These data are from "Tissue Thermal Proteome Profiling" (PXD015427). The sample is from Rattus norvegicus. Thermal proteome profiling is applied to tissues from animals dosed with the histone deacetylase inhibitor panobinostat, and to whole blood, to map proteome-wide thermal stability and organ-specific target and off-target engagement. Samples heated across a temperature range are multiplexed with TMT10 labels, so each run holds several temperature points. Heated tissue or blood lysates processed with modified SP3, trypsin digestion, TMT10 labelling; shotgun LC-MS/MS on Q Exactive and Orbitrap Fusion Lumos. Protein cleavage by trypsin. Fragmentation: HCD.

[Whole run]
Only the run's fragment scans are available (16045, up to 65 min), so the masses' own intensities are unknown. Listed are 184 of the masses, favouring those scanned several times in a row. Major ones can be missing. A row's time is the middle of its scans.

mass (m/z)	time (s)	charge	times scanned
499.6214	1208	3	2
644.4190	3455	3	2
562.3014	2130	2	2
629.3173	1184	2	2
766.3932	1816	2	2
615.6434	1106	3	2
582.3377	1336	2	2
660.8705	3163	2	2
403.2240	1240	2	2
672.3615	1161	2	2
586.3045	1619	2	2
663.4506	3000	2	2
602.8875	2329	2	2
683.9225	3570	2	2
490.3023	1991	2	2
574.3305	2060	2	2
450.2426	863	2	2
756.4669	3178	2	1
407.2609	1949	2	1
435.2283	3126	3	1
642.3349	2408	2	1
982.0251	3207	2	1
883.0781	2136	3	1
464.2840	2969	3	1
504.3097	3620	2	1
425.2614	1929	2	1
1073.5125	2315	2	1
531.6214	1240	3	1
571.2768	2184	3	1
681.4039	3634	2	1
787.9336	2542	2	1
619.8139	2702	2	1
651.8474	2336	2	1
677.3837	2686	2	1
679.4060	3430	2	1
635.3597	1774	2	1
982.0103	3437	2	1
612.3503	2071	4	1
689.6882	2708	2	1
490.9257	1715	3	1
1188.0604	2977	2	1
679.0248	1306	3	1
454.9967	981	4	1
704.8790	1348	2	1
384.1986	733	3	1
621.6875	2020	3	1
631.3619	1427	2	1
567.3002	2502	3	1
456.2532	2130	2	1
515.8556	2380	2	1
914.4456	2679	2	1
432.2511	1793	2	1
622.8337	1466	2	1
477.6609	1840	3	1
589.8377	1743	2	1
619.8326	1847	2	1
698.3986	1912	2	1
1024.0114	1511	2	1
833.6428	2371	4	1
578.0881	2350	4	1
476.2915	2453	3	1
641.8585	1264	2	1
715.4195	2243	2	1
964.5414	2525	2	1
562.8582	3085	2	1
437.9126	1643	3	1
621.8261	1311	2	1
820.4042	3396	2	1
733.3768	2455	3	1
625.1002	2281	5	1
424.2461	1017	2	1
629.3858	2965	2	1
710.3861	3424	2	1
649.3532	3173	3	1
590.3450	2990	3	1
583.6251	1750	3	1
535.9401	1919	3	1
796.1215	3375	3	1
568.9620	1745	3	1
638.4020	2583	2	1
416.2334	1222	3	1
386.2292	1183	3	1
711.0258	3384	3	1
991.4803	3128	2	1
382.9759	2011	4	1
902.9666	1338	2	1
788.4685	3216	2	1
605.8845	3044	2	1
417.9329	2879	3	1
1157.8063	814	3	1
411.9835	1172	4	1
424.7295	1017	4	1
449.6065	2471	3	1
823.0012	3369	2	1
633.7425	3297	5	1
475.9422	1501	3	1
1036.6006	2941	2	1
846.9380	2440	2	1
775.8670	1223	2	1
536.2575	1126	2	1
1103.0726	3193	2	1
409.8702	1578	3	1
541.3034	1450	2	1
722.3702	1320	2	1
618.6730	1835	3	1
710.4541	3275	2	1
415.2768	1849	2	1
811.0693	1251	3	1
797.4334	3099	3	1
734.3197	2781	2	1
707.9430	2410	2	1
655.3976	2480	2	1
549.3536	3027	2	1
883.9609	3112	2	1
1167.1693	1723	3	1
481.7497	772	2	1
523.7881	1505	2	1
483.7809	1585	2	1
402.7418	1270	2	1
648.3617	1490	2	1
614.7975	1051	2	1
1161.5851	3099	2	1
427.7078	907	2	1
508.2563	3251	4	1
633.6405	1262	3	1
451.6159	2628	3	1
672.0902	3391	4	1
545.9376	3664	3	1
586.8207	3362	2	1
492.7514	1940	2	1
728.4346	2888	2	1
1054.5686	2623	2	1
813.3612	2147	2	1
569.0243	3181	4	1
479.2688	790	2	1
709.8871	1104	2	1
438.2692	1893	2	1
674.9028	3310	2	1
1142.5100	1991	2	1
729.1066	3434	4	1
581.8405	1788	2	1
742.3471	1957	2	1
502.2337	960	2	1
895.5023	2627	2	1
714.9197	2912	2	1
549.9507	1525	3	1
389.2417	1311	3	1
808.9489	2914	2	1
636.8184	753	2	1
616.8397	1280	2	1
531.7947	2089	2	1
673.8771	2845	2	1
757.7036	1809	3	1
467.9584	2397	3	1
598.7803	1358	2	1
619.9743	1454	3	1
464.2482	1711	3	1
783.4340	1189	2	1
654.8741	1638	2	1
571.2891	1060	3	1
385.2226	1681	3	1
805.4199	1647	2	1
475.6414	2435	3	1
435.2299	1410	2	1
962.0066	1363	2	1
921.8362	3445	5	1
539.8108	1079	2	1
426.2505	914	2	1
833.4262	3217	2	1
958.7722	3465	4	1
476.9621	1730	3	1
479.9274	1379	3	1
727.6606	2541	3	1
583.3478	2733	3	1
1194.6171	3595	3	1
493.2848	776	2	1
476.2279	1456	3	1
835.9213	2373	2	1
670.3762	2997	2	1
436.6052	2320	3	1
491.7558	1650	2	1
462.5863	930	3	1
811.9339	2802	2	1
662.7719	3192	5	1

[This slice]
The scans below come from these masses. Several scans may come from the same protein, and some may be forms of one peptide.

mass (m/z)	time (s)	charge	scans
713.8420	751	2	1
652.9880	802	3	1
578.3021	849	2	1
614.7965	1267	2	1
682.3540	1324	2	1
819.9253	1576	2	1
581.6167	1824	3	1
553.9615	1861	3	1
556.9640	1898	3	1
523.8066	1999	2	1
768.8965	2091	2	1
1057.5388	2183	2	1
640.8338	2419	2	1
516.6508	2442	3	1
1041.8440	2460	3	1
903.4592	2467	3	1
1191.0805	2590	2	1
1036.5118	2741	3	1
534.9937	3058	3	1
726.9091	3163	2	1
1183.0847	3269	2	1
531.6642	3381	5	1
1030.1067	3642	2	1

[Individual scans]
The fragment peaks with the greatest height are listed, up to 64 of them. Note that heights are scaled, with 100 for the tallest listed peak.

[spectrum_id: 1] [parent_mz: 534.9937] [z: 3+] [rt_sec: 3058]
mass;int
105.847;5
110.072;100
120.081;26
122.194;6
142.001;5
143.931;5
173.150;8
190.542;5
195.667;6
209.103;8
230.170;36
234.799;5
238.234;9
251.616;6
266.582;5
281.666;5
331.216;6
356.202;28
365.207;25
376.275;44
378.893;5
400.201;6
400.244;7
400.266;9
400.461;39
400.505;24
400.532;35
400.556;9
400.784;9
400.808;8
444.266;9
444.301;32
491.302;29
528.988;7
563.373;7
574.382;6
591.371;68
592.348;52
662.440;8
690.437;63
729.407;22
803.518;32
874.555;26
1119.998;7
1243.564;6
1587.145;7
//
Peak identities:
110.072 imm. H
591.371 b3
690.437 b4
592.348 y3
376.275 y1
230.170 intact tag
803.518 b5
444.301 b2
491.302 y2
356.202 y4-H2O++
874.555 b6
120.081 imm. F
365.207 y4++
729.407 y4
662.440 a4
209.103 int(AH)
563.373 a3
528.988 precursor-H2O+++
331.216 b1
Peptide: (tmt)-TLFVLAHTDK(tmt)
Probability: 99%
Source protein: Toll-like receptor 9 (Tlr9, A6I2Q1)

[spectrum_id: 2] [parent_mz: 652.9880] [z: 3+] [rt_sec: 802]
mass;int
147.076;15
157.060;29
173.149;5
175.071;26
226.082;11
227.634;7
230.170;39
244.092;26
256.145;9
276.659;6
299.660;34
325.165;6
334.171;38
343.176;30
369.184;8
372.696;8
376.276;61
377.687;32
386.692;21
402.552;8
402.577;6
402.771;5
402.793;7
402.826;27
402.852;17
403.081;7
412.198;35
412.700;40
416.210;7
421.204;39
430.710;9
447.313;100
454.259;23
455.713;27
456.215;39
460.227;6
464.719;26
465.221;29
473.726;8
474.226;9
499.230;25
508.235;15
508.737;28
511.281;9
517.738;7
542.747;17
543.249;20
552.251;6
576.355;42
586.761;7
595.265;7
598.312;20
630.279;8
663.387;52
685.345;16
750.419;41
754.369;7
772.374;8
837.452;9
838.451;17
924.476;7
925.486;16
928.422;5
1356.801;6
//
Peak identities:
447.313 y2
376.276 y1
663.387 y4
576.355 y3
750.419 y5
421.204 b7-H2O++
230.170 intact tag
334.171 b5-H2O++
299.660 b4++
377.687 b6-H2O++
343.176 b5++
465.221 b8-H2O++ M+1
157.060 int(SS-H2O)
175.071 int(SS)
464.719 b8-H2O++
454.259 b2
386.692 b6++
598.312 b4
685.345 b5
508.235 b9-H2O++
147.076 int(SS-CO)
256.145 b3++
837.452 y6
511.281 b3
473.726 b8++
772.374 b6
924.476 y7
227.634 b2++
754.369 b6-H2O
595.265 b11-H2O++
928.422 b8-H2O
Peptide: (tmt)-SHGSSSSSSSSSSEAK(tmt)
Probability: 99%
Source protein: mRNA (2'-O-methyladenosine-N(6)-)-methyltransferase (Pcif1, A6JXC6)

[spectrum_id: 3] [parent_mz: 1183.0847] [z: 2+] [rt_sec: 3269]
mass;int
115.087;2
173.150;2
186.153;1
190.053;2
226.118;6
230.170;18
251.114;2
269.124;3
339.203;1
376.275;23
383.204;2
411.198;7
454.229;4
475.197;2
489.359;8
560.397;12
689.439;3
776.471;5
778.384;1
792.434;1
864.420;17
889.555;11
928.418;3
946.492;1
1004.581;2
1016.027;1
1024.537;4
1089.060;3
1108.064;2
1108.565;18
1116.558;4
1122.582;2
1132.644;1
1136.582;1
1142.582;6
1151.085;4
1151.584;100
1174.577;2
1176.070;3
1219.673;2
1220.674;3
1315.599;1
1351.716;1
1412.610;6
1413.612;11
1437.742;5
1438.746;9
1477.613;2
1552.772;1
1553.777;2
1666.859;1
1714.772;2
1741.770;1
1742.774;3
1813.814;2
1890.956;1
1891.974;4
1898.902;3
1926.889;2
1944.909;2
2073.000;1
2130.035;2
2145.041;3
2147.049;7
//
Peak identities:
376.275 y1
230.170 intact tag
864.420 b7-CH4SO
560.397 y3
889.555 y6
1438.746 y11 M+1
489.359 y2
411.198 b3-CH4SO
1412.610 b12-CH4SO
1437.742 y11
776.471 y5
454.229 int(PQLD)
1151.085 precursor-CH4SO++
689.439 y4
928.418 b7
1220.674 y9 M+1
1219.673 y9
190.053 b1
1553.777 y12 M+1
1004.581 y7
475.197 b3
1174.577 precursor-NH3++
383.204 int(ERP)
1132.644 y8
1552.772 y12
339.203 int(PQL)
1741.770 b15-CH4SO
1890.956 y15
Peptide: (ac)-M(ox)ERPQLDSMSQDLSEALK(tmt)
Probability: 99%
Source protein: Heme oxygenase 1 (Hmox1, P06762)

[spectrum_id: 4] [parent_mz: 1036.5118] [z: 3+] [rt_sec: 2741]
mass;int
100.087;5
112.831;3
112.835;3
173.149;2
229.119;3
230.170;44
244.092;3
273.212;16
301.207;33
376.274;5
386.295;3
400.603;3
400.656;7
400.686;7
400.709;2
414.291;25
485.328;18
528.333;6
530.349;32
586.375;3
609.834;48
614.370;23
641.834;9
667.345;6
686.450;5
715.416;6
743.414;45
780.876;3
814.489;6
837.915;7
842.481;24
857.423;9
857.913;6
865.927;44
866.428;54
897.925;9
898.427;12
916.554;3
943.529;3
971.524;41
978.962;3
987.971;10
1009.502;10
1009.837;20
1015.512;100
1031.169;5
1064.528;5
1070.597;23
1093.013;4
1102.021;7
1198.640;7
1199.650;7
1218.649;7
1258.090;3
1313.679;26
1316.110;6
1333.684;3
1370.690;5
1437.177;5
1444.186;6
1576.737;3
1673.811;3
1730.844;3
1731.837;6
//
Peak identities:
866.428 y14-CH4SO++ M+1
609.834 y9-CH4SO++
743.414 b5
865.927 y14-CH4SO++
230.170 intact tag
971.524 b7
301.207 b1
530.349 y3
1313.679 b10
414.291 b2
842.481 b6
614.370 b4
1070.597 b8
485.328 b3
273.212 a1
898.427 y14++ M+1
641.834 y9++
897.925 y14++
1199.650 b9 M+1
1198.640 b9
814.489 a6
715.416 a5
376.274 y1
1370.690 b11
686.450 y4
943.529 a7
1333.684 y10-CH4SO
916.554 y6-CH4SO
229.119 int(EV)
1730.844 y14-CH4SO
244.092 int(QD)
386.295 a2
586.375 a4
Peptide: (tmt)-ALAEEVEVQDGPNEDGNMFM(ox)RPGK(tmt)
Probability: 55%
Alternative assignments: (tmt)-ALAEEVEVQDGPNEDGNM(ox)FMRPGK(tmt) [45%]
Source protein: Cytochrome c-1 (Cyc1, D3ZFQ8)

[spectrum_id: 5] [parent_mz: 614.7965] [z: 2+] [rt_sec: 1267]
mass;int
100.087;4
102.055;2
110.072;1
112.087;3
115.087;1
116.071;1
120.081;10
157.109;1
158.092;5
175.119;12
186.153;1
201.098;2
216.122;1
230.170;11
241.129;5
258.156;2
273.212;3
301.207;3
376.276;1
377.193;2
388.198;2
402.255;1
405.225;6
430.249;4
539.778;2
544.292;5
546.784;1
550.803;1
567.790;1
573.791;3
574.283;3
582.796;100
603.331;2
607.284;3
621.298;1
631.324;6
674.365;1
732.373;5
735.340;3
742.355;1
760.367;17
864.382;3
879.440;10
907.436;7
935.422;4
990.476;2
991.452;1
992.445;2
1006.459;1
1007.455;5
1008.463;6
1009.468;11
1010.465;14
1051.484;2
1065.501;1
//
Peak identities:
582.796 precursor-CH4SO++
760.367 b5
175.119 y1
230.170 intact tag
879.440 a6
120.081 imm. F
907.436 b6
405.225 y3-CH4SO
631.324 b4
544.292 b3
732.373 a5
158.092 y1-NH3
430.249 b2
301.207 b1
864.382 y7-CH4SO
735.340 y6-CH4SO
112.087 imm. R-NH3
273.212 a1
990.476 b7-CH4SO
603.331 a4
102.055 imm. E
258.156 y2-CH4SO
402.255 a2
621.298 y5-CH4SO
742.355 b5-H2O
157.109 y1-H2O
Peptide: (tmt)-AENSEFM(ox)R
Probability: 99%
Source protein: Heme oxygenase 1 (Hmox1, P06762)

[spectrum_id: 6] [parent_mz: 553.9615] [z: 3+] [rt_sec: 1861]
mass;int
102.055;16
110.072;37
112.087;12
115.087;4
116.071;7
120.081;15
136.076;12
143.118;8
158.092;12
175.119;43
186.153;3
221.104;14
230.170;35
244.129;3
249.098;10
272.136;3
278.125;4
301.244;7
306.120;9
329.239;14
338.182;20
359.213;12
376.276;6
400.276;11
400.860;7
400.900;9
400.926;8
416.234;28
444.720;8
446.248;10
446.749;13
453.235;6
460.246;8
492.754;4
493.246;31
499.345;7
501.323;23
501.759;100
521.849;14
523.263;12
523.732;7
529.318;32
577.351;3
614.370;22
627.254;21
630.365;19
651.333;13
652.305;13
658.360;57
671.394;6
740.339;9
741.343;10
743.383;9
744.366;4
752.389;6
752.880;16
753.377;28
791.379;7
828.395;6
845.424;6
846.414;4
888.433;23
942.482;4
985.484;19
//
Peak identities:
501.759 y8++
658.360 b4
175.119 y1
230.170 intact tag
529.318 b3
493.246 y8-NH3++
416.234 b2
888.433 y7-NH3
501.323 a3
630.365 a4
985.484 y8-NH3
102.055 imm. E
120.081 imm. F
651.333 y11++
652.305 y5
158.092 y1-NH3
112.087 imm. R-NH3
523.263 y4
359.213 b1
743.383 b11++
444.720 y7-NH3++
791.379 y6-NH3
453.235 y7++
492.754 y8-H2O++
272.136 y2-NH3
Peptide: (tmt)-EGIEPPRESFNR
Probability: 99%
Source protein: mRNA (2'-O-methyladenosine-N(6)-)-methyltransferase (Pcif1, A6JXC6)

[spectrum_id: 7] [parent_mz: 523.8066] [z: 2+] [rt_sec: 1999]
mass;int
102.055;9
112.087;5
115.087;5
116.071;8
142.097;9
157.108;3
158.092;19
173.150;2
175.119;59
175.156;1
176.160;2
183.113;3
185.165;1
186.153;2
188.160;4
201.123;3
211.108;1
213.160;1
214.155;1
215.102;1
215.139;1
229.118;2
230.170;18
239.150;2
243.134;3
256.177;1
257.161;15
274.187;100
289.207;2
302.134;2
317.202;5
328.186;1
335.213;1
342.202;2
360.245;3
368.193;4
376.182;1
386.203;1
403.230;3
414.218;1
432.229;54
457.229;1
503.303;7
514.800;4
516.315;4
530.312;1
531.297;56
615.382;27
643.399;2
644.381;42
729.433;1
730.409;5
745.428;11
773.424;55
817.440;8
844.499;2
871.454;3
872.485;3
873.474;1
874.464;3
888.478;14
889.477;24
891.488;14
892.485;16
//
Peak identities:
274.187 y2
175.119 y1
531.297 b3
773.424 b5
432.229 b2
644.381 b4
615.382 y5
158.092 y1-NH3
230.170 intact tag
257.161 y2-NH3
745.428 a5
102.055 imm. E
503.303 a3
730.409 y6
317.202 b1
112.087 imm. R-NH3
516.315 y4
514.800 precursor-H2O++
243.134 int(IE)
403.230 y3
872.485 b6
157.108 y1-H2O
201.123 int(EV-CO)
342.202 int(VIE)
289.207 a1
844.499 a6
229.118 int(EV)
213.160 int(VI)
328.186 int(DVI)
386.203 y3-NH3
414.218 b2-H2O
256.177 y2-H2O
211.108 int(EV-H2O)
215.139 int(IE-CO)
457.229 int(DVIE)
215.102 int(DV)
185.165 int(VI-CO)
Peptide: (tmt)-SDVIEVR
Probability: 99%
Source protein: Sushi domain containing 2 (Susd2, A0A0G2K0Q8)

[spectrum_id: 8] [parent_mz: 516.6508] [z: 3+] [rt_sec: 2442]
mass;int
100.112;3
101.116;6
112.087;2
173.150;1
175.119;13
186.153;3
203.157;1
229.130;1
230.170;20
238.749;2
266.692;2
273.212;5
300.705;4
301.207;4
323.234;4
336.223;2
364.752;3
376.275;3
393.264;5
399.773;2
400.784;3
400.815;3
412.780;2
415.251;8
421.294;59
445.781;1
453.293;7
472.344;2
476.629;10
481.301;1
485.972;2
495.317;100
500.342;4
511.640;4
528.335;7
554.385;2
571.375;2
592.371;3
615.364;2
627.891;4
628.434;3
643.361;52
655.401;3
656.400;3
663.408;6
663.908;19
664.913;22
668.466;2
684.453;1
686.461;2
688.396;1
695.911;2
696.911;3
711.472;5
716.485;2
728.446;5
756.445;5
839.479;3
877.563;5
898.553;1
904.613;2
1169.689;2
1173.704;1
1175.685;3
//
Peak identities:
495.317 precursor-CH4SO+++
421.294 y5-CH4SO++
643.361 b4
230.170 intact tag
175.119 y1
415.251 b2
528.335 b3
453.293 y5++
728.446 a5
756.445 b5
273.212 a1
301.207 b1
500.342 a3
323.234 y3++
628.434 y3-NH3
839.479 b6-CH4SO
266.692 y2++
615.364 y8-H2O++
112.087 imm. R-NH3
Peptide: (tmt)-ANLDIM(ox)IK(tmt)R
Probability: 99%
Source protein: Histocompatibility 2, class II antigen E alpha (RT1-Da, Q6MG98)

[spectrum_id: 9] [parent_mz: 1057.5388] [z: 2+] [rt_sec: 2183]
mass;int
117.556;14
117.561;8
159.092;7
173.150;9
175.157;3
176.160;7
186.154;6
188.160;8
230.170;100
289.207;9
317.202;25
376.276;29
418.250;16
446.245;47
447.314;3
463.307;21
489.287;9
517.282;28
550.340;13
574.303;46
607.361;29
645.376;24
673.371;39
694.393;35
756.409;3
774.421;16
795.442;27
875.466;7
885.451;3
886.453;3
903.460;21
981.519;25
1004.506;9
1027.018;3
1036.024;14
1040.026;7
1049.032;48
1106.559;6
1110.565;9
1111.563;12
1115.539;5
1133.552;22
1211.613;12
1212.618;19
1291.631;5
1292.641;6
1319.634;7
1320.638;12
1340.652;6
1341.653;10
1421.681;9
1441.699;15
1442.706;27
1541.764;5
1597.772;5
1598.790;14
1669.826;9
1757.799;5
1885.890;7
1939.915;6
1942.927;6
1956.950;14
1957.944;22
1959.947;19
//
Peak identities:
230.170 intact tag
1049.032 precursor-NH3++
446.245 b2
574.303 b4
673.371 b5
694.393 y5
376.276 y1
607.361 y4
517.282 b3
795.442 y6
317.202 b1
981.519 y7
645.376 a5
1133.552 b9
903.460 b7
463.307 y2
418.250 a2
774.421 b6
1441.699 y11
550.340 y3
1111.563 y8 M+1
1211.613 y9
1341.653 y10 M+1
1110.565 y8
489.287 a3
289.207 a1
1004.506 b8
875.466 a7
1319.634 b10
159.092 imm. W
1340.652 y10
1292.641 a10 M+1
1115.539 b9-H2O
1291.631 a10
886.453 b7-H2O M+1
885.451 b7-H2O
756.409 b6-H2O
Peptide: (tmt)-SEAGVTETEWTSGSSK(tmt)
Probability: 99%
Source protein: Lamina-associated polypeptide 2, isoform beta (Tmpo, Q62733)

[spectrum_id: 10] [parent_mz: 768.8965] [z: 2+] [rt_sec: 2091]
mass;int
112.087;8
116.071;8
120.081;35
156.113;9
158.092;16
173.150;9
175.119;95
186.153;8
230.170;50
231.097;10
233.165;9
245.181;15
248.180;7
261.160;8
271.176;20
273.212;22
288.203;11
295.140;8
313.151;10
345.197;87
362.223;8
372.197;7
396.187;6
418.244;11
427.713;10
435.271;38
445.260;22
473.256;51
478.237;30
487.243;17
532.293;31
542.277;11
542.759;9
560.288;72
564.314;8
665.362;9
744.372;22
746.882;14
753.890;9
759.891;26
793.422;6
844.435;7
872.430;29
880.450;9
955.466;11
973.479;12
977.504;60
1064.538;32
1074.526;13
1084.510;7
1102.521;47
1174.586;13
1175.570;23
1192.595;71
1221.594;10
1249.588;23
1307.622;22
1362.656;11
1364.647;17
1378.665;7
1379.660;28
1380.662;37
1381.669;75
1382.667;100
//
Peak identities:
175.119 y1
345.197 b1
560.288 b3
1192.595 y10
977.504 y8
473.256 b2
230.170 intact tag
1102.521 b8
435.271 y3
120.081 imm. F
1064.538 y9
532.293 a3
872.430 b6
759.891 precursor-H2O++
1175.570 y10-NH3
1249.588 b9
744.372 b5
445.260 a2
271.176 y2-NH3
158.092 y1-NH3
1174.586 y10-H2O
1074.526 a8
973.479 b7
418.244 y3-NH3
288.203 y2
955.466 b7-H2O
542.277 b3-H2O
1221.594 a9
231.097 int(TE)
313.151 int(QSP)
665.362 y5
233.165 int(FL-CO)
880.450 y7
295.140 int(QSP-H2O)
112.087 imm. R-NH3
261.160 int(FL)
564.314 y4
1084.510 b8-H2O
844.435 a6
793.422 y6
Peptide: (tmt)-DQSPSQTEFLR
Probability: 99%
Source protein: Heme oxygenase 1 (Hmox1, P06762)

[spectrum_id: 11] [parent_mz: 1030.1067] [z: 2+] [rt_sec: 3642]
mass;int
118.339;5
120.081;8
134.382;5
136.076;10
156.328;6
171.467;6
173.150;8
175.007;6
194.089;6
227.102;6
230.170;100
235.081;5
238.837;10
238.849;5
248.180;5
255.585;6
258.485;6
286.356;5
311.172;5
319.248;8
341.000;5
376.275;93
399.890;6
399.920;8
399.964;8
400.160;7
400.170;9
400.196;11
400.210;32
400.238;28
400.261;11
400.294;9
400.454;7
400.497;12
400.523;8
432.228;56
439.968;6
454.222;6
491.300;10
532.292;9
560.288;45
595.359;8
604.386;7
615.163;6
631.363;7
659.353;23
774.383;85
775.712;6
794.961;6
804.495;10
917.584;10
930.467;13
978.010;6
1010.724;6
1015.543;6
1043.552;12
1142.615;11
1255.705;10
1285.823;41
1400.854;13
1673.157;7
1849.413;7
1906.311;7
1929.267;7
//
Peak identities:
230.170 intact tag
376.275 y1
774.383 b5
432.228 b2
560.288 b3
1285.823 y10
659.353 b4
930.467 b7
1400.854 y11
1043.552 b8
1142.615 b9
491.300 y2
804.495 y5
917.584 y6
1255.705 b10
532.292 a3
631.363 a4
604.386 y3
Peptide: (tmt)-SDQVN(deam)GVLVLSLLDK(tmt)
Probability: 99%
Source protein: Caveolae-associated protein 1 (Cavin1, P85125)

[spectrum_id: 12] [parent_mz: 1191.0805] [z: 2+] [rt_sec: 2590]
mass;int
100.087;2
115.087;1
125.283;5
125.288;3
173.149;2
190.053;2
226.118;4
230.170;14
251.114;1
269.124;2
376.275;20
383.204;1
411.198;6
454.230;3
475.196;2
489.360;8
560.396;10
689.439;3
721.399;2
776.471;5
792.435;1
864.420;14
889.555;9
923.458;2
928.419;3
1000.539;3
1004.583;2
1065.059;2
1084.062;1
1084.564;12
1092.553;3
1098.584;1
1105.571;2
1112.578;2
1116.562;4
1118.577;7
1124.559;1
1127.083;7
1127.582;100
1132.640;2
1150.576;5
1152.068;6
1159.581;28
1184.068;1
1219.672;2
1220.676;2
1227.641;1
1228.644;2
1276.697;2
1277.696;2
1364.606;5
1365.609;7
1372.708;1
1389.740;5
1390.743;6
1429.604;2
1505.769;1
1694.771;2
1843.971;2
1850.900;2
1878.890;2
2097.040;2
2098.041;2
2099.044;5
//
Relative to scan 3, this peptide measures about 15.99 Da heavier. The peaks in common include that scan's y2, y3, y4, y5, y6, y7, y8 and y9.
Peak identities:
376.275 y1
230.170 intact tag
864.420 b7-CH4SO
560.396 y3
889.555 y6
489.360 y2
1390.743 y11-CH4SO M+1
411.198 b3-CH4SO
1389.740 y11-CH4SO
776.471 y5
928.419 b7
689.439 y4
475.196 b3
1004.583 y7
1132.640 y8
1220.676 y9 M+1
1219.672 y9
190.053 b1
Peptide: (ac)-M(ox)ERPQLDSM(ox)SQDLSEALK(tmt)
Probability: 99%
Source protein: Heme oxygenase 1 (Hmox1, P06762)

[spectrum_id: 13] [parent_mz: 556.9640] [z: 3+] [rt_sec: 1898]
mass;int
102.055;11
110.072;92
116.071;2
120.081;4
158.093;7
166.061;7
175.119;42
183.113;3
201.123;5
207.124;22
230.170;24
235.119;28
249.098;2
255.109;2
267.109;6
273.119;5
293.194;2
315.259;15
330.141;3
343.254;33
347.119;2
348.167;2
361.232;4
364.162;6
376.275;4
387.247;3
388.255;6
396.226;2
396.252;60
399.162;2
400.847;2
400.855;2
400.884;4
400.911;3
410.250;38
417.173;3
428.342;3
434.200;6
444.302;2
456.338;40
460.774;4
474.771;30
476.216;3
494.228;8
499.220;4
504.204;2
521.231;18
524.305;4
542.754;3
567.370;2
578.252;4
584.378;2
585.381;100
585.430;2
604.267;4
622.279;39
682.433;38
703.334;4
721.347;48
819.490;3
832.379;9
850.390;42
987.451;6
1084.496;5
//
Peak identities:
585.381 b3
110.072 imm. H
721.347 y7
850.390 y8
175.119 y1
456.338 b2
622.279 y6
410.250 b5++
682.433 b4
343.254 b1
474.771 b6++
235.119 int(PH)
230.170 intact tag
207.124 int(PH-CO)
521.231 y5
315.259 a1
102.055 imm. E
832.379 y8-H2O
494.228 y9++
158.093 y1-NH3
267.109 int(HE)
434.200 y4
987.451 y9
364.162 int(EPH)
201.123 int(VT)
273.119 y2-NH3
1084.496 y10
703.334 y7-H2O
604.267 y6-H2O
524.305 b7++
330.141 y3-NH3
417.173 y4-NH3
819.490 b5
183.113 int(VT-H2O)
428.342 a2
542.754 y10++
567.370 b3-H2O
249.098 int(HE-H2O)
347.119 int(SSGD)
504.204 y5-NH3
Peptide: (tmt)-IIEPHEVTSSGDR
Probability: 99%
Source protein: X-prolyl aminopeptidase 1 (Xpnpep1, A0A0G2JV31)

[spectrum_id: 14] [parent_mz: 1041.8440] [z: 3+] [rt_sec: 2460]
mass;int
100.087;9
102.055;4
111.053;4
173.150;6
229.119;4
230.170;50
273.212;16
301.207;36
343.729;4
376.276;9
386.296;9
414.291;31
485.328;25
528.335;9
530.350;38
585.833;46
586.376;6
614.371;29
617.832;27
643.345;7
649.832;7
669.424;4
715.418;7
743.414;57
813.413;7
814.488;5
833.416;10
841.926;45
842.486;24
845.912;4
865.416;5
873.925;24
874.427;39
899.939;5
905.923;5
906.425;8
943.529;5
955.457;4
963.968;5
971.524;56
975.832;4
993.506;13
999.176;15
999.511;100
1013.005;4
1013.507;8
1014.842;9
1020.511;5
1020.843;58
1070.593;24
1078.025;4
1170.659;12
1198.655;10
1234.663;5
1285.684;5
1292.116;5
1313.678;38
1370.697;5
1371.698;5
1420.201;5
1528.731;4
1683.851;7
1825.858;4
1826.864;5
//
Peak identities:
743.414 b5
971.524 b7
230.170 intact tag
874.427 y14-CH4SO++ M+1
1313.678 b10
530.350 y3
301.207 b1
414.291 b2
614.371 b4
617.832 y9-CH4SO++
485.328 b3
1070.593 b8
873.925 y14-CH4SO++
842.486 b6
273.212 a1
1170.659 a9
1198.655 b9
376.276 y1
386.296 a2
906.425 y14++ M+1
649.832 y9++
715.418 a5
586.376 a4
1371.698 b11 M+1
905.923 y14++
943.529 a7
814.488 a6
1285.684 a10
1826.864 b15 M+1
1370.697 b11
1020.511 precursor-CH4SO+++
1234.663 y9-CH4SO
229.119 int(EV)
343.729 y4++
669.424 y4-NH3
102.055 imm. E
1825.858 b15
Peptide: (tmt)-ALAEEVEVQDGPNEDGNM(ox)FM(ox)RPGK(tmt)
Probability: 99%
Source protein: Cytochrome c-1 (Cyc1, D3ZFQ8)

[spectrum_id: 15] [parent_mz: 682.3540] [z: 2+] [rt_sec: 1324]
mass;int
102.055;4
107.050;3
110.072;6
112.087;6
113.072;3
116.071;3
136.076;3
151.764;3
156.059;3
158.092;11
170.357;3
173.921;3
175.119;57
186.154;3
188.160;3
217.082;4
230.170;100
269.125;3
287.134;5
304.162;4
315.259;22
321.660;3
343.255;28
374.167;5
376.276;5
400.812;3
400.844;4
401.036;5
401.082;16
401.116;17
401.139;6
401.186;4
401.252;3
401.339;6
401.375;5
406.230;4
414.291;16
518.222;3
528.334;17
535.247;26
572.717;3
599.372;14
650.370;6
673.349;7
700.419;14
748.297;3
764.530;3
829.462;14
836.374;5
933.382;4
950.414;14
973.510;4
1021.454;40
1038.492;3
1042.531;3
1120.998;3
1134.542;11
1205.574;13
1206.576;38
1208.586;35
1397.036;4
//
Peak identities:
230.170 intact tag
175.119 y1
1021.454 y10
343.255 b1
535.247 y5
315.259 a1
528.334 b3
414.291 b2
599.372 b4
700.419 b5
950.414 y9
829.462 b6
158.092 y1-NH3
673.349 precursor-H2O++
112.087 imm. R-NH3
836.374 y8
374.167 y3-NH3
287.134 y2-NH3
102.055 imm. E
217.082 int(SE)
973.510 b8
933.382 y9-NH3
304.162 y2
1042.531 b9-H2O
518.222 y5-NH3
Peptide: (tmt)-IANATEGSSER
Probability: 99%
Source protein: a variant or close relative of Poly(rC) binding protein 1 (Pcbp1, A0A8I6AH91)

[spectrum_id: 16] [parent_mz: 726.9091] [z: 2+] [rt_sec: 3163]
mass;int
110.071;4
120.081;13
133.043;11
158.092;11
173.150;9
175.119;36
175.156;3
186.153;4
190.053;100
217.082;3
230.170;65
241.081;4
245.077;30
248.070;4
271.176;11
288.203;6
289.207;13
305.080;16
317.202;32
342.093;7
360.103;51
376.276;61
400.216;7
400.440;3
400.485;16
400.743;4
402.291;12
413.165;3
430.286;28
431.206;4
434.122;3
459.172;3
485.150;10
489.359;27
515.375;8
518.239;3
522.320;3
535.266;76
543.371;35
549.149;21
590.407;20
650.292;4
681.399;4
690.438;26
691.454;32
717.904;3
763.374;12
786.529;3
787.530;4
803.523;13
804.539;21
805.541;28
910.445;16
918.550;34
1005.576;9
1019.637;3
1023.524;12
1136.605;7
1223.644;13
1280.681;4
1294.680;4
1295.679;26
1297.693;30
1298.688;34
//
Peak identities:
535.266 y4
230.170 intact tag
175.119 y1
543.371 b3
918.550 b6
317.202 b1
430.286 b2
690.438 b4
910.445 y7
289.207 a1
120.081 imm. F
803.523 b5
763.374 y6
1023.524 y8
402.291 a2
271.176 y2-NH3
158.092 y1-NH3
133.043 imm. C(cam)
1005.576 b7
515.375 a3
1136.605 y9
288.203 y2
431.206 y3-NH3
650.292 y5
717.904 precursor-H2O++
518.239 y4-NH3
Peptide: (tmt)-SLLFLDSC(cam)LR
Probability: 99%
Source protein: Queuine tRNA-ribosyltransferase accessory subunit 2 (Qtrt2, A0A1W2Q6P4)

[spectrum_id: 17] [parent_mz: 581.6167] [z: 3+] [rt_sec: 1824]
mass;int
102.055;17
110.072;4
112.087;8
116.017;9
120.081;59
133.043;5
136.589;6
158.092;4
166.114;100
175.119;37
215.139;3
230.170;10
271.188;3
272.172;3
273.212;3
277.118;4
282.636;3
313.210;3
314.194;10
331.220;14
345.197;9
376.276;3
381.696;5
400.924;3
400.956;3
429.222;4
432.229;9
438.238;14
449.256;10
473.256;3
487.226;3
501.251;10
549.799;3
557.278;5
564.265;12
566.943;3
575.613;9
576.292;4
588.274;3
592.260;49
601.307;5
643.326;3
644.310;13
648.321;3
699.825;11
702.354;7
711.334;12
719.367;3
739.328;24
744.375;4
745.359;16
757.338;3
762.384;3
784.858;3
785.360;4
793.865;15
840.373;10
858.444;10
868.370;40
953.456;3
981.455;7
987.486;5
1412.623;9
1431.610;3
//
Peak identities:
166.114 y2++
120.081 imm. F
592.260 b3
868.370 b5
175.119 y1
739.328 b4
102.055 imm. E
745.359 y6-NH3
331.220 y2
438.238 y7++
644.310 y5-NH3
711.334 a4
564.265 a3
699.825 y11++
840.373 a5
858.444 y7-NH3
230.170 intact tag
314.194 y2-NH3
1412.623 b10
432.229 b2
575.613 precursor-H2O+++
345.197 b1
112.087 imm. R-NH3
981.455 b6
557.278 y4-NH3
987.486 y8-NH3
381.696 y6++
133.043 imm. C(cam)
277.118 int(FE)
744.375 y6-H2O
576.292 y9++
785.360 b11++ M+1
429.222 y3-NH3
158.092 y1-NH3
762.384 y6
784.858 b11++
313.210 y2-H2O
215.139 int(LT)
643.326 y5-H2O
487.226 int(SQDR)
953.456 a6
Peptide: (tmt)-DSC(cam)FELTSQDRR
Probability: 99%
Source protein: Src kinase-associated phosphoprotein 1 (Skap1, Q4V7G1)

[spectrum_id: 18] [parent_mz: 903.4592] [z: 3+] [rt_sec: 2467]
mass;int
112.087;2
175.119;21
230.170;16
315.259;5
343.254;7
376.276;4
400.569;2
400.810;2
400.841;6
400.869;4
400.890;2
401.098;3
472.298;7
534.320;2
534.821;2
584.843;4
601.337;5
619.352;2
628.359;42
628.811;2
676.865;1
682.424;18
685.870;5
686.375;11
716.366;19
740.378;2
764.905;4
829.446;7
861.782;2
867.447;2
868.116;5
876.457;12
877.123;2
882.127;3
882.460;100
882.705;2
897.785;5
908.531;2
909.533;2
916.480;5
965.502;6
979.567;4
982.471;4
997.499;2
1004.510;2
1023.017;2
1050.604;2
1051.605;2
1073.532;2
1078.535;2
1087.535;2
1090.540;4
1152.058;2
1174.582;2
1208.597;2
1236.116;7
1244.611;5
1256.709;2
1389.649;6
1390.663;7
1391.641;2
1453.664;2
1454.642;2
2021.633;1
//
Peak identities:
628.359 y12++
175.119 y1
716.366 b4
682.424 y6
230.170 intact tag
1390.663 b11-CH4SO M+1
472.298 b2
829.446 b5
343.254 b1
1389.649 b11-CH4SO
916.480 b6
685.870 y13++
897.785 precursor-NH3+++
601.337 b3
315.259 a1
1090.540 b8
979.567 y9-NH3
584.843 y11++
882.127 precursor-CH4SO+++
909.533 y8-NH3 M+1
1152.058 b20-NH3++
908.531 y8-NH3
1051.605 y10-NH3 M+1
112.087 imm. R-NH3
534.821 y10++ M+1
534.320 y10++
1050.604 y10-NH3
1453.664 b11
619.352 y12-H2O++
676.865 y13-H2O++
Peptide: (tmt)-LEEDISSSM(ox)TN(deam)STAASRPPVTLR
Probability: 90%
Source protein: a variant or close relative of Poly(rC) binding protein 1 (Pcbp1, A0A8I6AH91)

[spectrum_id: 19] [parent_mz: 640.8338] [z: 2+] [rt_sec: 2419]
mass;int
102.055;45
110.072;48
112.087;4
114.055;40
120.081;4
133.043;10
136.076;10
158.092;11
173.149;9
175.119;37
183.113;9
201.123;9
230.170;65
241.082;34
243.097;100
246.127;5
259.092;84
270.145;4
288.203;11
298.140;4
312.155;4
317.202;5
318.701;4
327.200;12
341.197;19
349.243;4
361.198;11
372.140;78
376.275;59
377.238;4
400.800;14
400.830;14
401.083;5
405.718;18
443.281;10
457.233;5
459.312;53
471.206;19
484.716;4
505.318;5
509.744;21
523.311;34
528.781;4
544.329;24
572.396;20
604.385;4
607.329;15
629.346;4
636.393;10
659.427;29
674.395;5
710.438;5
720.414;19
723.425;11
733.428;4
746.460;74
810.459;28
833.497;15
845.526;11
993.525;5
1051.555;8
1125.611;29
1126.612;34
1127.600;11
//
Peak identities:
243.097 b2
372.140 b3
746.460 y5-CH4SO
230.170 intact tag
376.275 y1
459.312 y2-CH4SO
102.055 imm. E
114.055 b1
523.311 y2
659.427 y4-CH4SO
810.459 y5
572.396 y3-CH4SO
471.206 b4
723.425 y4
845.526 y6-CH4SO
636.393 y3
Peptide: (ac)-AEEVSSLM(ox)K(tmt)
Probability: 99%
Source protein: 7-methylguanosine phosphate-specific 5'-nucleotidase (Nt5c3b, Q6AYP7)

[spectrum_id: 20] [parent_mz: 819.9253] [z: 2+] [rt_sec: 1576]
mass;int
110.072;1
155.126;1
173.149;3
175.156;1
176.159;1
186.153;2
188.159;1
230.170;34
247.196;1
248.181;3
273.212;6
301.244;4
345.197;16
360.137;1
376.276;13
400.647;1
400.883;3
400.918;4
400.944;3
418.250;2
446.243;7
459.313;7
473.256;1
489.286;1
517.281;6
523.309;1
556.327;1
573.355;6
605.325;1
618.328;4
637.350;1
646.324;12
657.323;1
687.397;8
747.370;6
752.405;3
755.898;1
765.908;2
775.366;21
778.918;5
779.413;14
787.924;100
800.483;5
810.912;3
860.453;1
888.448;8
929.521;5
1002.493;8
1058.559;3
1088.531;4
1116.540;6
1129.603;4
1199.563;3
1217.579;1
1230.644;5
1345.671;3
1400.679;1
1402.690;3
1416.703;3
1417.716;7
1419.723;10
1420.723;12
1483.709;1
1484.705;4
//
Peak identities:
787.924 precursor-CH4SO++
230.170 intact tag
775.366 b5
345.197 b1
376.276 y1
646.324 b4
1002.493 b7
888.448 b6
687.397 y4-CH4SO
446.243 b2
459.313 y2-CH4SO
517.281 b3
1116.540 b8
747.370 a5
573.355 y3-CH4SO
800.483 y5-CH4SO
929.521 y6-CH4SO
1230.644 y9-CH4SO
1129.603 y8-CH4SO
618.328 a4
810.912 precursor-H2O++
418.250 a2
489.286 a3
860.453 a6
523.309 y2
637.350 y3
Peptide: (tmt)-DTAEEINNM(ox)K(tmt)
Probability: 99%
Source protein: BRCA1-associated protein (Brap, A6J1D1)

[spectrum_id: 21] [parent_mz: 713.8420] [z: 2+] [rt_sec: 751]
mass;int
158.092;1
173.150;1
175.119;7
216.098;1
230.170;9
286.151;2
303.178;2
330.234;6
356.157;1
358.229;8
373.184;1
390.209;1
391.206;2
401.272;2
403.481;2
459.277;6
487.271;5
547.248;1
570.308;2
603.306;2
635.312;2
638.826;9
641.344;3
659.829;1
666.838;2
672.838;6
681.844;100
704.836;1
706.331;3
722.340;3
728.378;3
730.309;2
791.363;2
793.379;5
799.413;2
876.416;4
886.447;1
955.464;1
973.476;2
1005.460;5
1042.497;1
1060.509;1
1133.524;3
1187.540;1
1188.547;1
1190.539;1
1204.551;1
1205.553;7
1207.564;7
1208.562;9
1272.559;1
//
Peak identities:
681.844 precursor-CH4SO++
230.170 intact tag
358.229 b1
175.119 y1
459.277 a2
330.234 a1
1005.460 y10-CH4SO
793.379 y8
487.271 b2
876.416 y9-CH4SO
722.340 y7
641.344 b4-CH4SO
728.378 b5-CH4SO
973.476 b8-CH4SO
799.413 b6-CH4SO
303.178 y2
570.308 b3-CH4SO
286.151 y2-NH3
635.312 y6
1060.509 b9-CH4SO
390.209 y3
886.447 b7-CH4SO
373.184 y3-NH3
547.248 y5-NH3
158.092 y1-NH3
704.836 precursor-H2O++
Peptide: (tmt)-QEM(ox)ASASSSQR
Probability: 99%
Source protein: Heterogeneous nuclear ribonucleoprotein A1 (Hnrnpa1, P04256)

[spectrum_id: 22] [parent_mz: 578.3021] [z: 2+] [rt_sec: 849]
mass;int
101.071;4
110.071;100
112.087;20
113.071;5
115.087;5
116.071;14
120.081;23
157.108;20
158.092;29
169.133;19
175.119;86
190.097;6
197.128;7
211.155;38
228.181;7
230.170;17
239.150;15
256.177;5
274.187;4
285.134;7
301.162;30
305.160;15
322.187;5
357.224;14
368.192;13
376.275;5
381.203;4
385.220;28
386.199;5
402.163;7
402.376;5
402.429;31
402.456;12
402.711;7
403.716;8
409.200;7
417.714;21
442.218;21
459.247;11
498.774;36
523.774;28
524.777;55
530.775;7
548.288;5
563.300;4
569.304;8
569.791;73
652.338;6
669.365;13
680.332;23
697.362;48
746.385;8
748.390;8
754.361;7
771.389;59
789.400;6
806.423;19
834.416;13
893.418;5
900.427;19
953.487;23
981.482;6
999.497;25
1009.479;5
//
Peak identities:
110.071 imm. H
175.119 y1
569.791 precursor-NH3++
771.389 y6
697.362 b6
158.092 y1-NH3
385.220 b3
999.497 y8
680.332 b6-NH3
120.081 imm. F
442.218 y3-NH3
417.714 b7++
112.087 imm. R-NH3
157.108 y1-H2O
806.423 a7
900.427 y7
305.160 y2-NH3
239.150 b2-NH3
357.224 a3
669.365 a6
834.416 b7
368.192 b3-NH3
459.247 y3
569.304 b5
754.361 y6-NH3
409.200 b7-NH3++
228.181 a2
285.134 int(HF)
981.482 b8
322.187 y2
256.177 b2
386.199 y6++
101.071 imm. Q
Peptide: RVEPSQHFR
Probability: 90%
Source protein: Lamina-associated polypeptide 2, isoform beta (Tmpo, Q62733)

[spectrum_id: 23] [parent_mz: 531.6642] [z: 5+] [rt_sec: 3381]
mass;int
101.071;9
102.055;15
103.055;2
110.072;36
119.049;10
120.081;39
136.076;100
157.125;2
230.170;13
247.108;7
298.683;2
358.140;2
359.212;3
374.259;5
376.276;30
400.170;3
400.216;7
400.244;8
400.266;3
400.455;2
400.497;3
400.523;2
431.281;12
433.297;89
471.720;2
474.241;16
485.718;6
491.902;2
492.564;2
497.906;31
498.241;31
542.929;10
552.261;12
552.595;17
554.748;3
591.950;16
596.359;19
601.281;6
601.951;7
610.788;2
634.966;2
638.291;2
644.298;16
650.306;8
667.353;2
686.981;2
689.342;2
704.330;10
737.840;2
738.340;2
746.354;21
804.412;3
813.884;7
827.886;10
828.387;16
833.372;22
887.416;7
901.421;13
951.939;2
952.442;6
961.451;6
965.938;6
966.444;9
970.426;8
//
Peak identities:
136.076 imm. Y
433.297 y2
120.081 imm. F
110.072 imm. H
498.241 b10+++ M+1
497.906 b10+++
376.276 y1
833.372 b5
746.354 b10++
596.359 y3
552.595 b11+++ M+1
828.387 b11++ M+1
474.241 b2
644.298 b13+++
102.055 imm. E
901.421 b12++
230.170 intact tag
552.261 b11+++
827.886 b11++
704.330 b4
101.071 imm. Q
966.444 b13++ M+1
970.426 b6
965.938 b13++
485.718 b6++
601.281 b12+++
359.212 b1
298.683 y3++
738.340 b10-NH3++ M+1
737.840 b10-NH3++
610.788 b8++
686.981 b14+++
Peptide: (tmt)-EDTEEHHLRDYFEQYGK(tmt)
Probability: 99%
Source protein: Heterogeneous nuclear ribonucleoprotein A1 (Hnrnpa1, P04256)

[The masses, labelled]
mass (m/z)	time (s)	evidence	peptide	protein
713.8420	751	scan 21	(tmt)-QEM(ox)ASASSSQR	Hnrnpa1
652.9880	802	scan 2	(tmt)-SHGSSSSSSSSSSEAK(tmt)	Pcif1
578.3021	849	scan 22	RVEPSQHFR	Tmpo
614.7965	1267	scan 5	(tmt)-AENSEFM(ox)R	Hmox1
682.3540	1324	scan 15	(tmt)-IANATEGSSER	a variant or close relative of Pcbp1
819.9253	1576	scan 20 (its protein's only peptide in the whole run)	(tmt)-DTAEEINNM(ox)K(tmt)	Brap (rests on one peptide)
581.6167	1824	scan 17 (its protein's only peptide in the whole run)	(tmt)-DSC(cam)FELTSQDRR	Skap1 (rests on one peptide)
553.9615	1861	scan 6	(tmt)-EGIEPPRESFNR	Pcif1
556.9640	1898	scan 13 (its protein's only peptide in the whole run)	(tmt)-IIEPHEVTSSGDR	Xpnpep1 (rests on one peptide)
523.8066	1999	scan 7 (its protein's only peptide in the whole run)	(tmt)-SDVIEVR	Susd2 (rests on one peptide)
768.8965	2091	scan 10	(tmt)-DQSPSQTEFLR	Hmox1
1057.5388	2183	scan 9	(tmt)-SEAGVTETEWTSGSSK(tmt)	Tmpo
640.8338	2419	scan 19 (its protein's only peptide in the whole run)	(ac)-AEEVSSLM(ox)K(tmt)	Nt5c3b (rests on one peptide)
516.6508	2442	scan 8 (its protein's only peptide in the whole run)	(tmt)-ANLDIM(ox)IK(tmt)R	RT1-Da (rests on one peptide)
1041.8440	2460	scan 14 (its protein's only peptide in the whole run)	(tmt)-ALAEEVEVQDGPNEDGNM(ox)FM(ox)RPGK(tmt)	Cyc1 (rests on one peptide)
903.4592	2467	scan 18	(tmt)-LEEDISSSM(ox)TN(deam)STAASRPPVTLR	a variant or close relative of Pcbp1
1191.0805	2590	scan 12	(ac)-M(ox)ERPQLDSM(ox)SQDLSEALK(tmt)	Hmox1
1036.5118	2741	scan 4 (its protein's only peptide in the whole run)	(tmt)-ALAEEVEVQDGPNEDGNMFM(ox)RPGK(tmt) (site uncertain)	Cyc1 (rests on one peptide)
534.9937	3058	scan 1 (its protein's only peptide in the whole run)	(tmt)-TLFVLAHTDK(tmt)	Tlr9 (rests on one peptide)
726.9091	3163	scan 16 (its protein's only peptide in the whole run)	(tmt)-SLLFLDSC(cam)LR	Qtrt2 (rests on one peptide)
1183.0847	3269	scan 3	(ac)-M(ox)ERPQLDSMSQDLSEALK(tmt)	Hmox1
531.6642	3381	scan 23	(tmt)-EDTEEHHLRDYFEQYGK(tmt)	Hnrnpa1
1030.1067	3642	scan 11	(tmt)-SDQVN(deam)GVLVLSLLDK(tmt)	Cavin1

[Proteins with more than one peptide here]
- Scans 2 and 6: 2 peptides of mRNA (2'-O-methyladenosine-N(6)-)-methyltransferase (Pcif1, A6JXC6). These scans cover residues 223-234 and 672-687 of its 704 residues.
- Scans 3, 5, 10 and 12: 3 peptides of Heme oxygenase 1 (Hmox1, P06762). These scans cover residues 1-18, 28-35 and 227-237 of its 289 residues.
- Scans 9 and 22: 2 peptides of Lamina-associated polypeptide 2, isoform beta (Tmpo, Q62733). These scans cover residues 223-238 and 260-268 of its 452 residues.
- Scans 15 and 18: 2 peptides of Poly(rC) binding protein 1 (Pcbp1, A0A8I6AH91) or of its close relatives.
- Scans 21 and 23: 2 peptides of Heterogeneous nuclear ribonucleoprotein A1 (Hnrnpa1, P04256). These scans cover residues 114-130 and 184-194 of its 320 residues.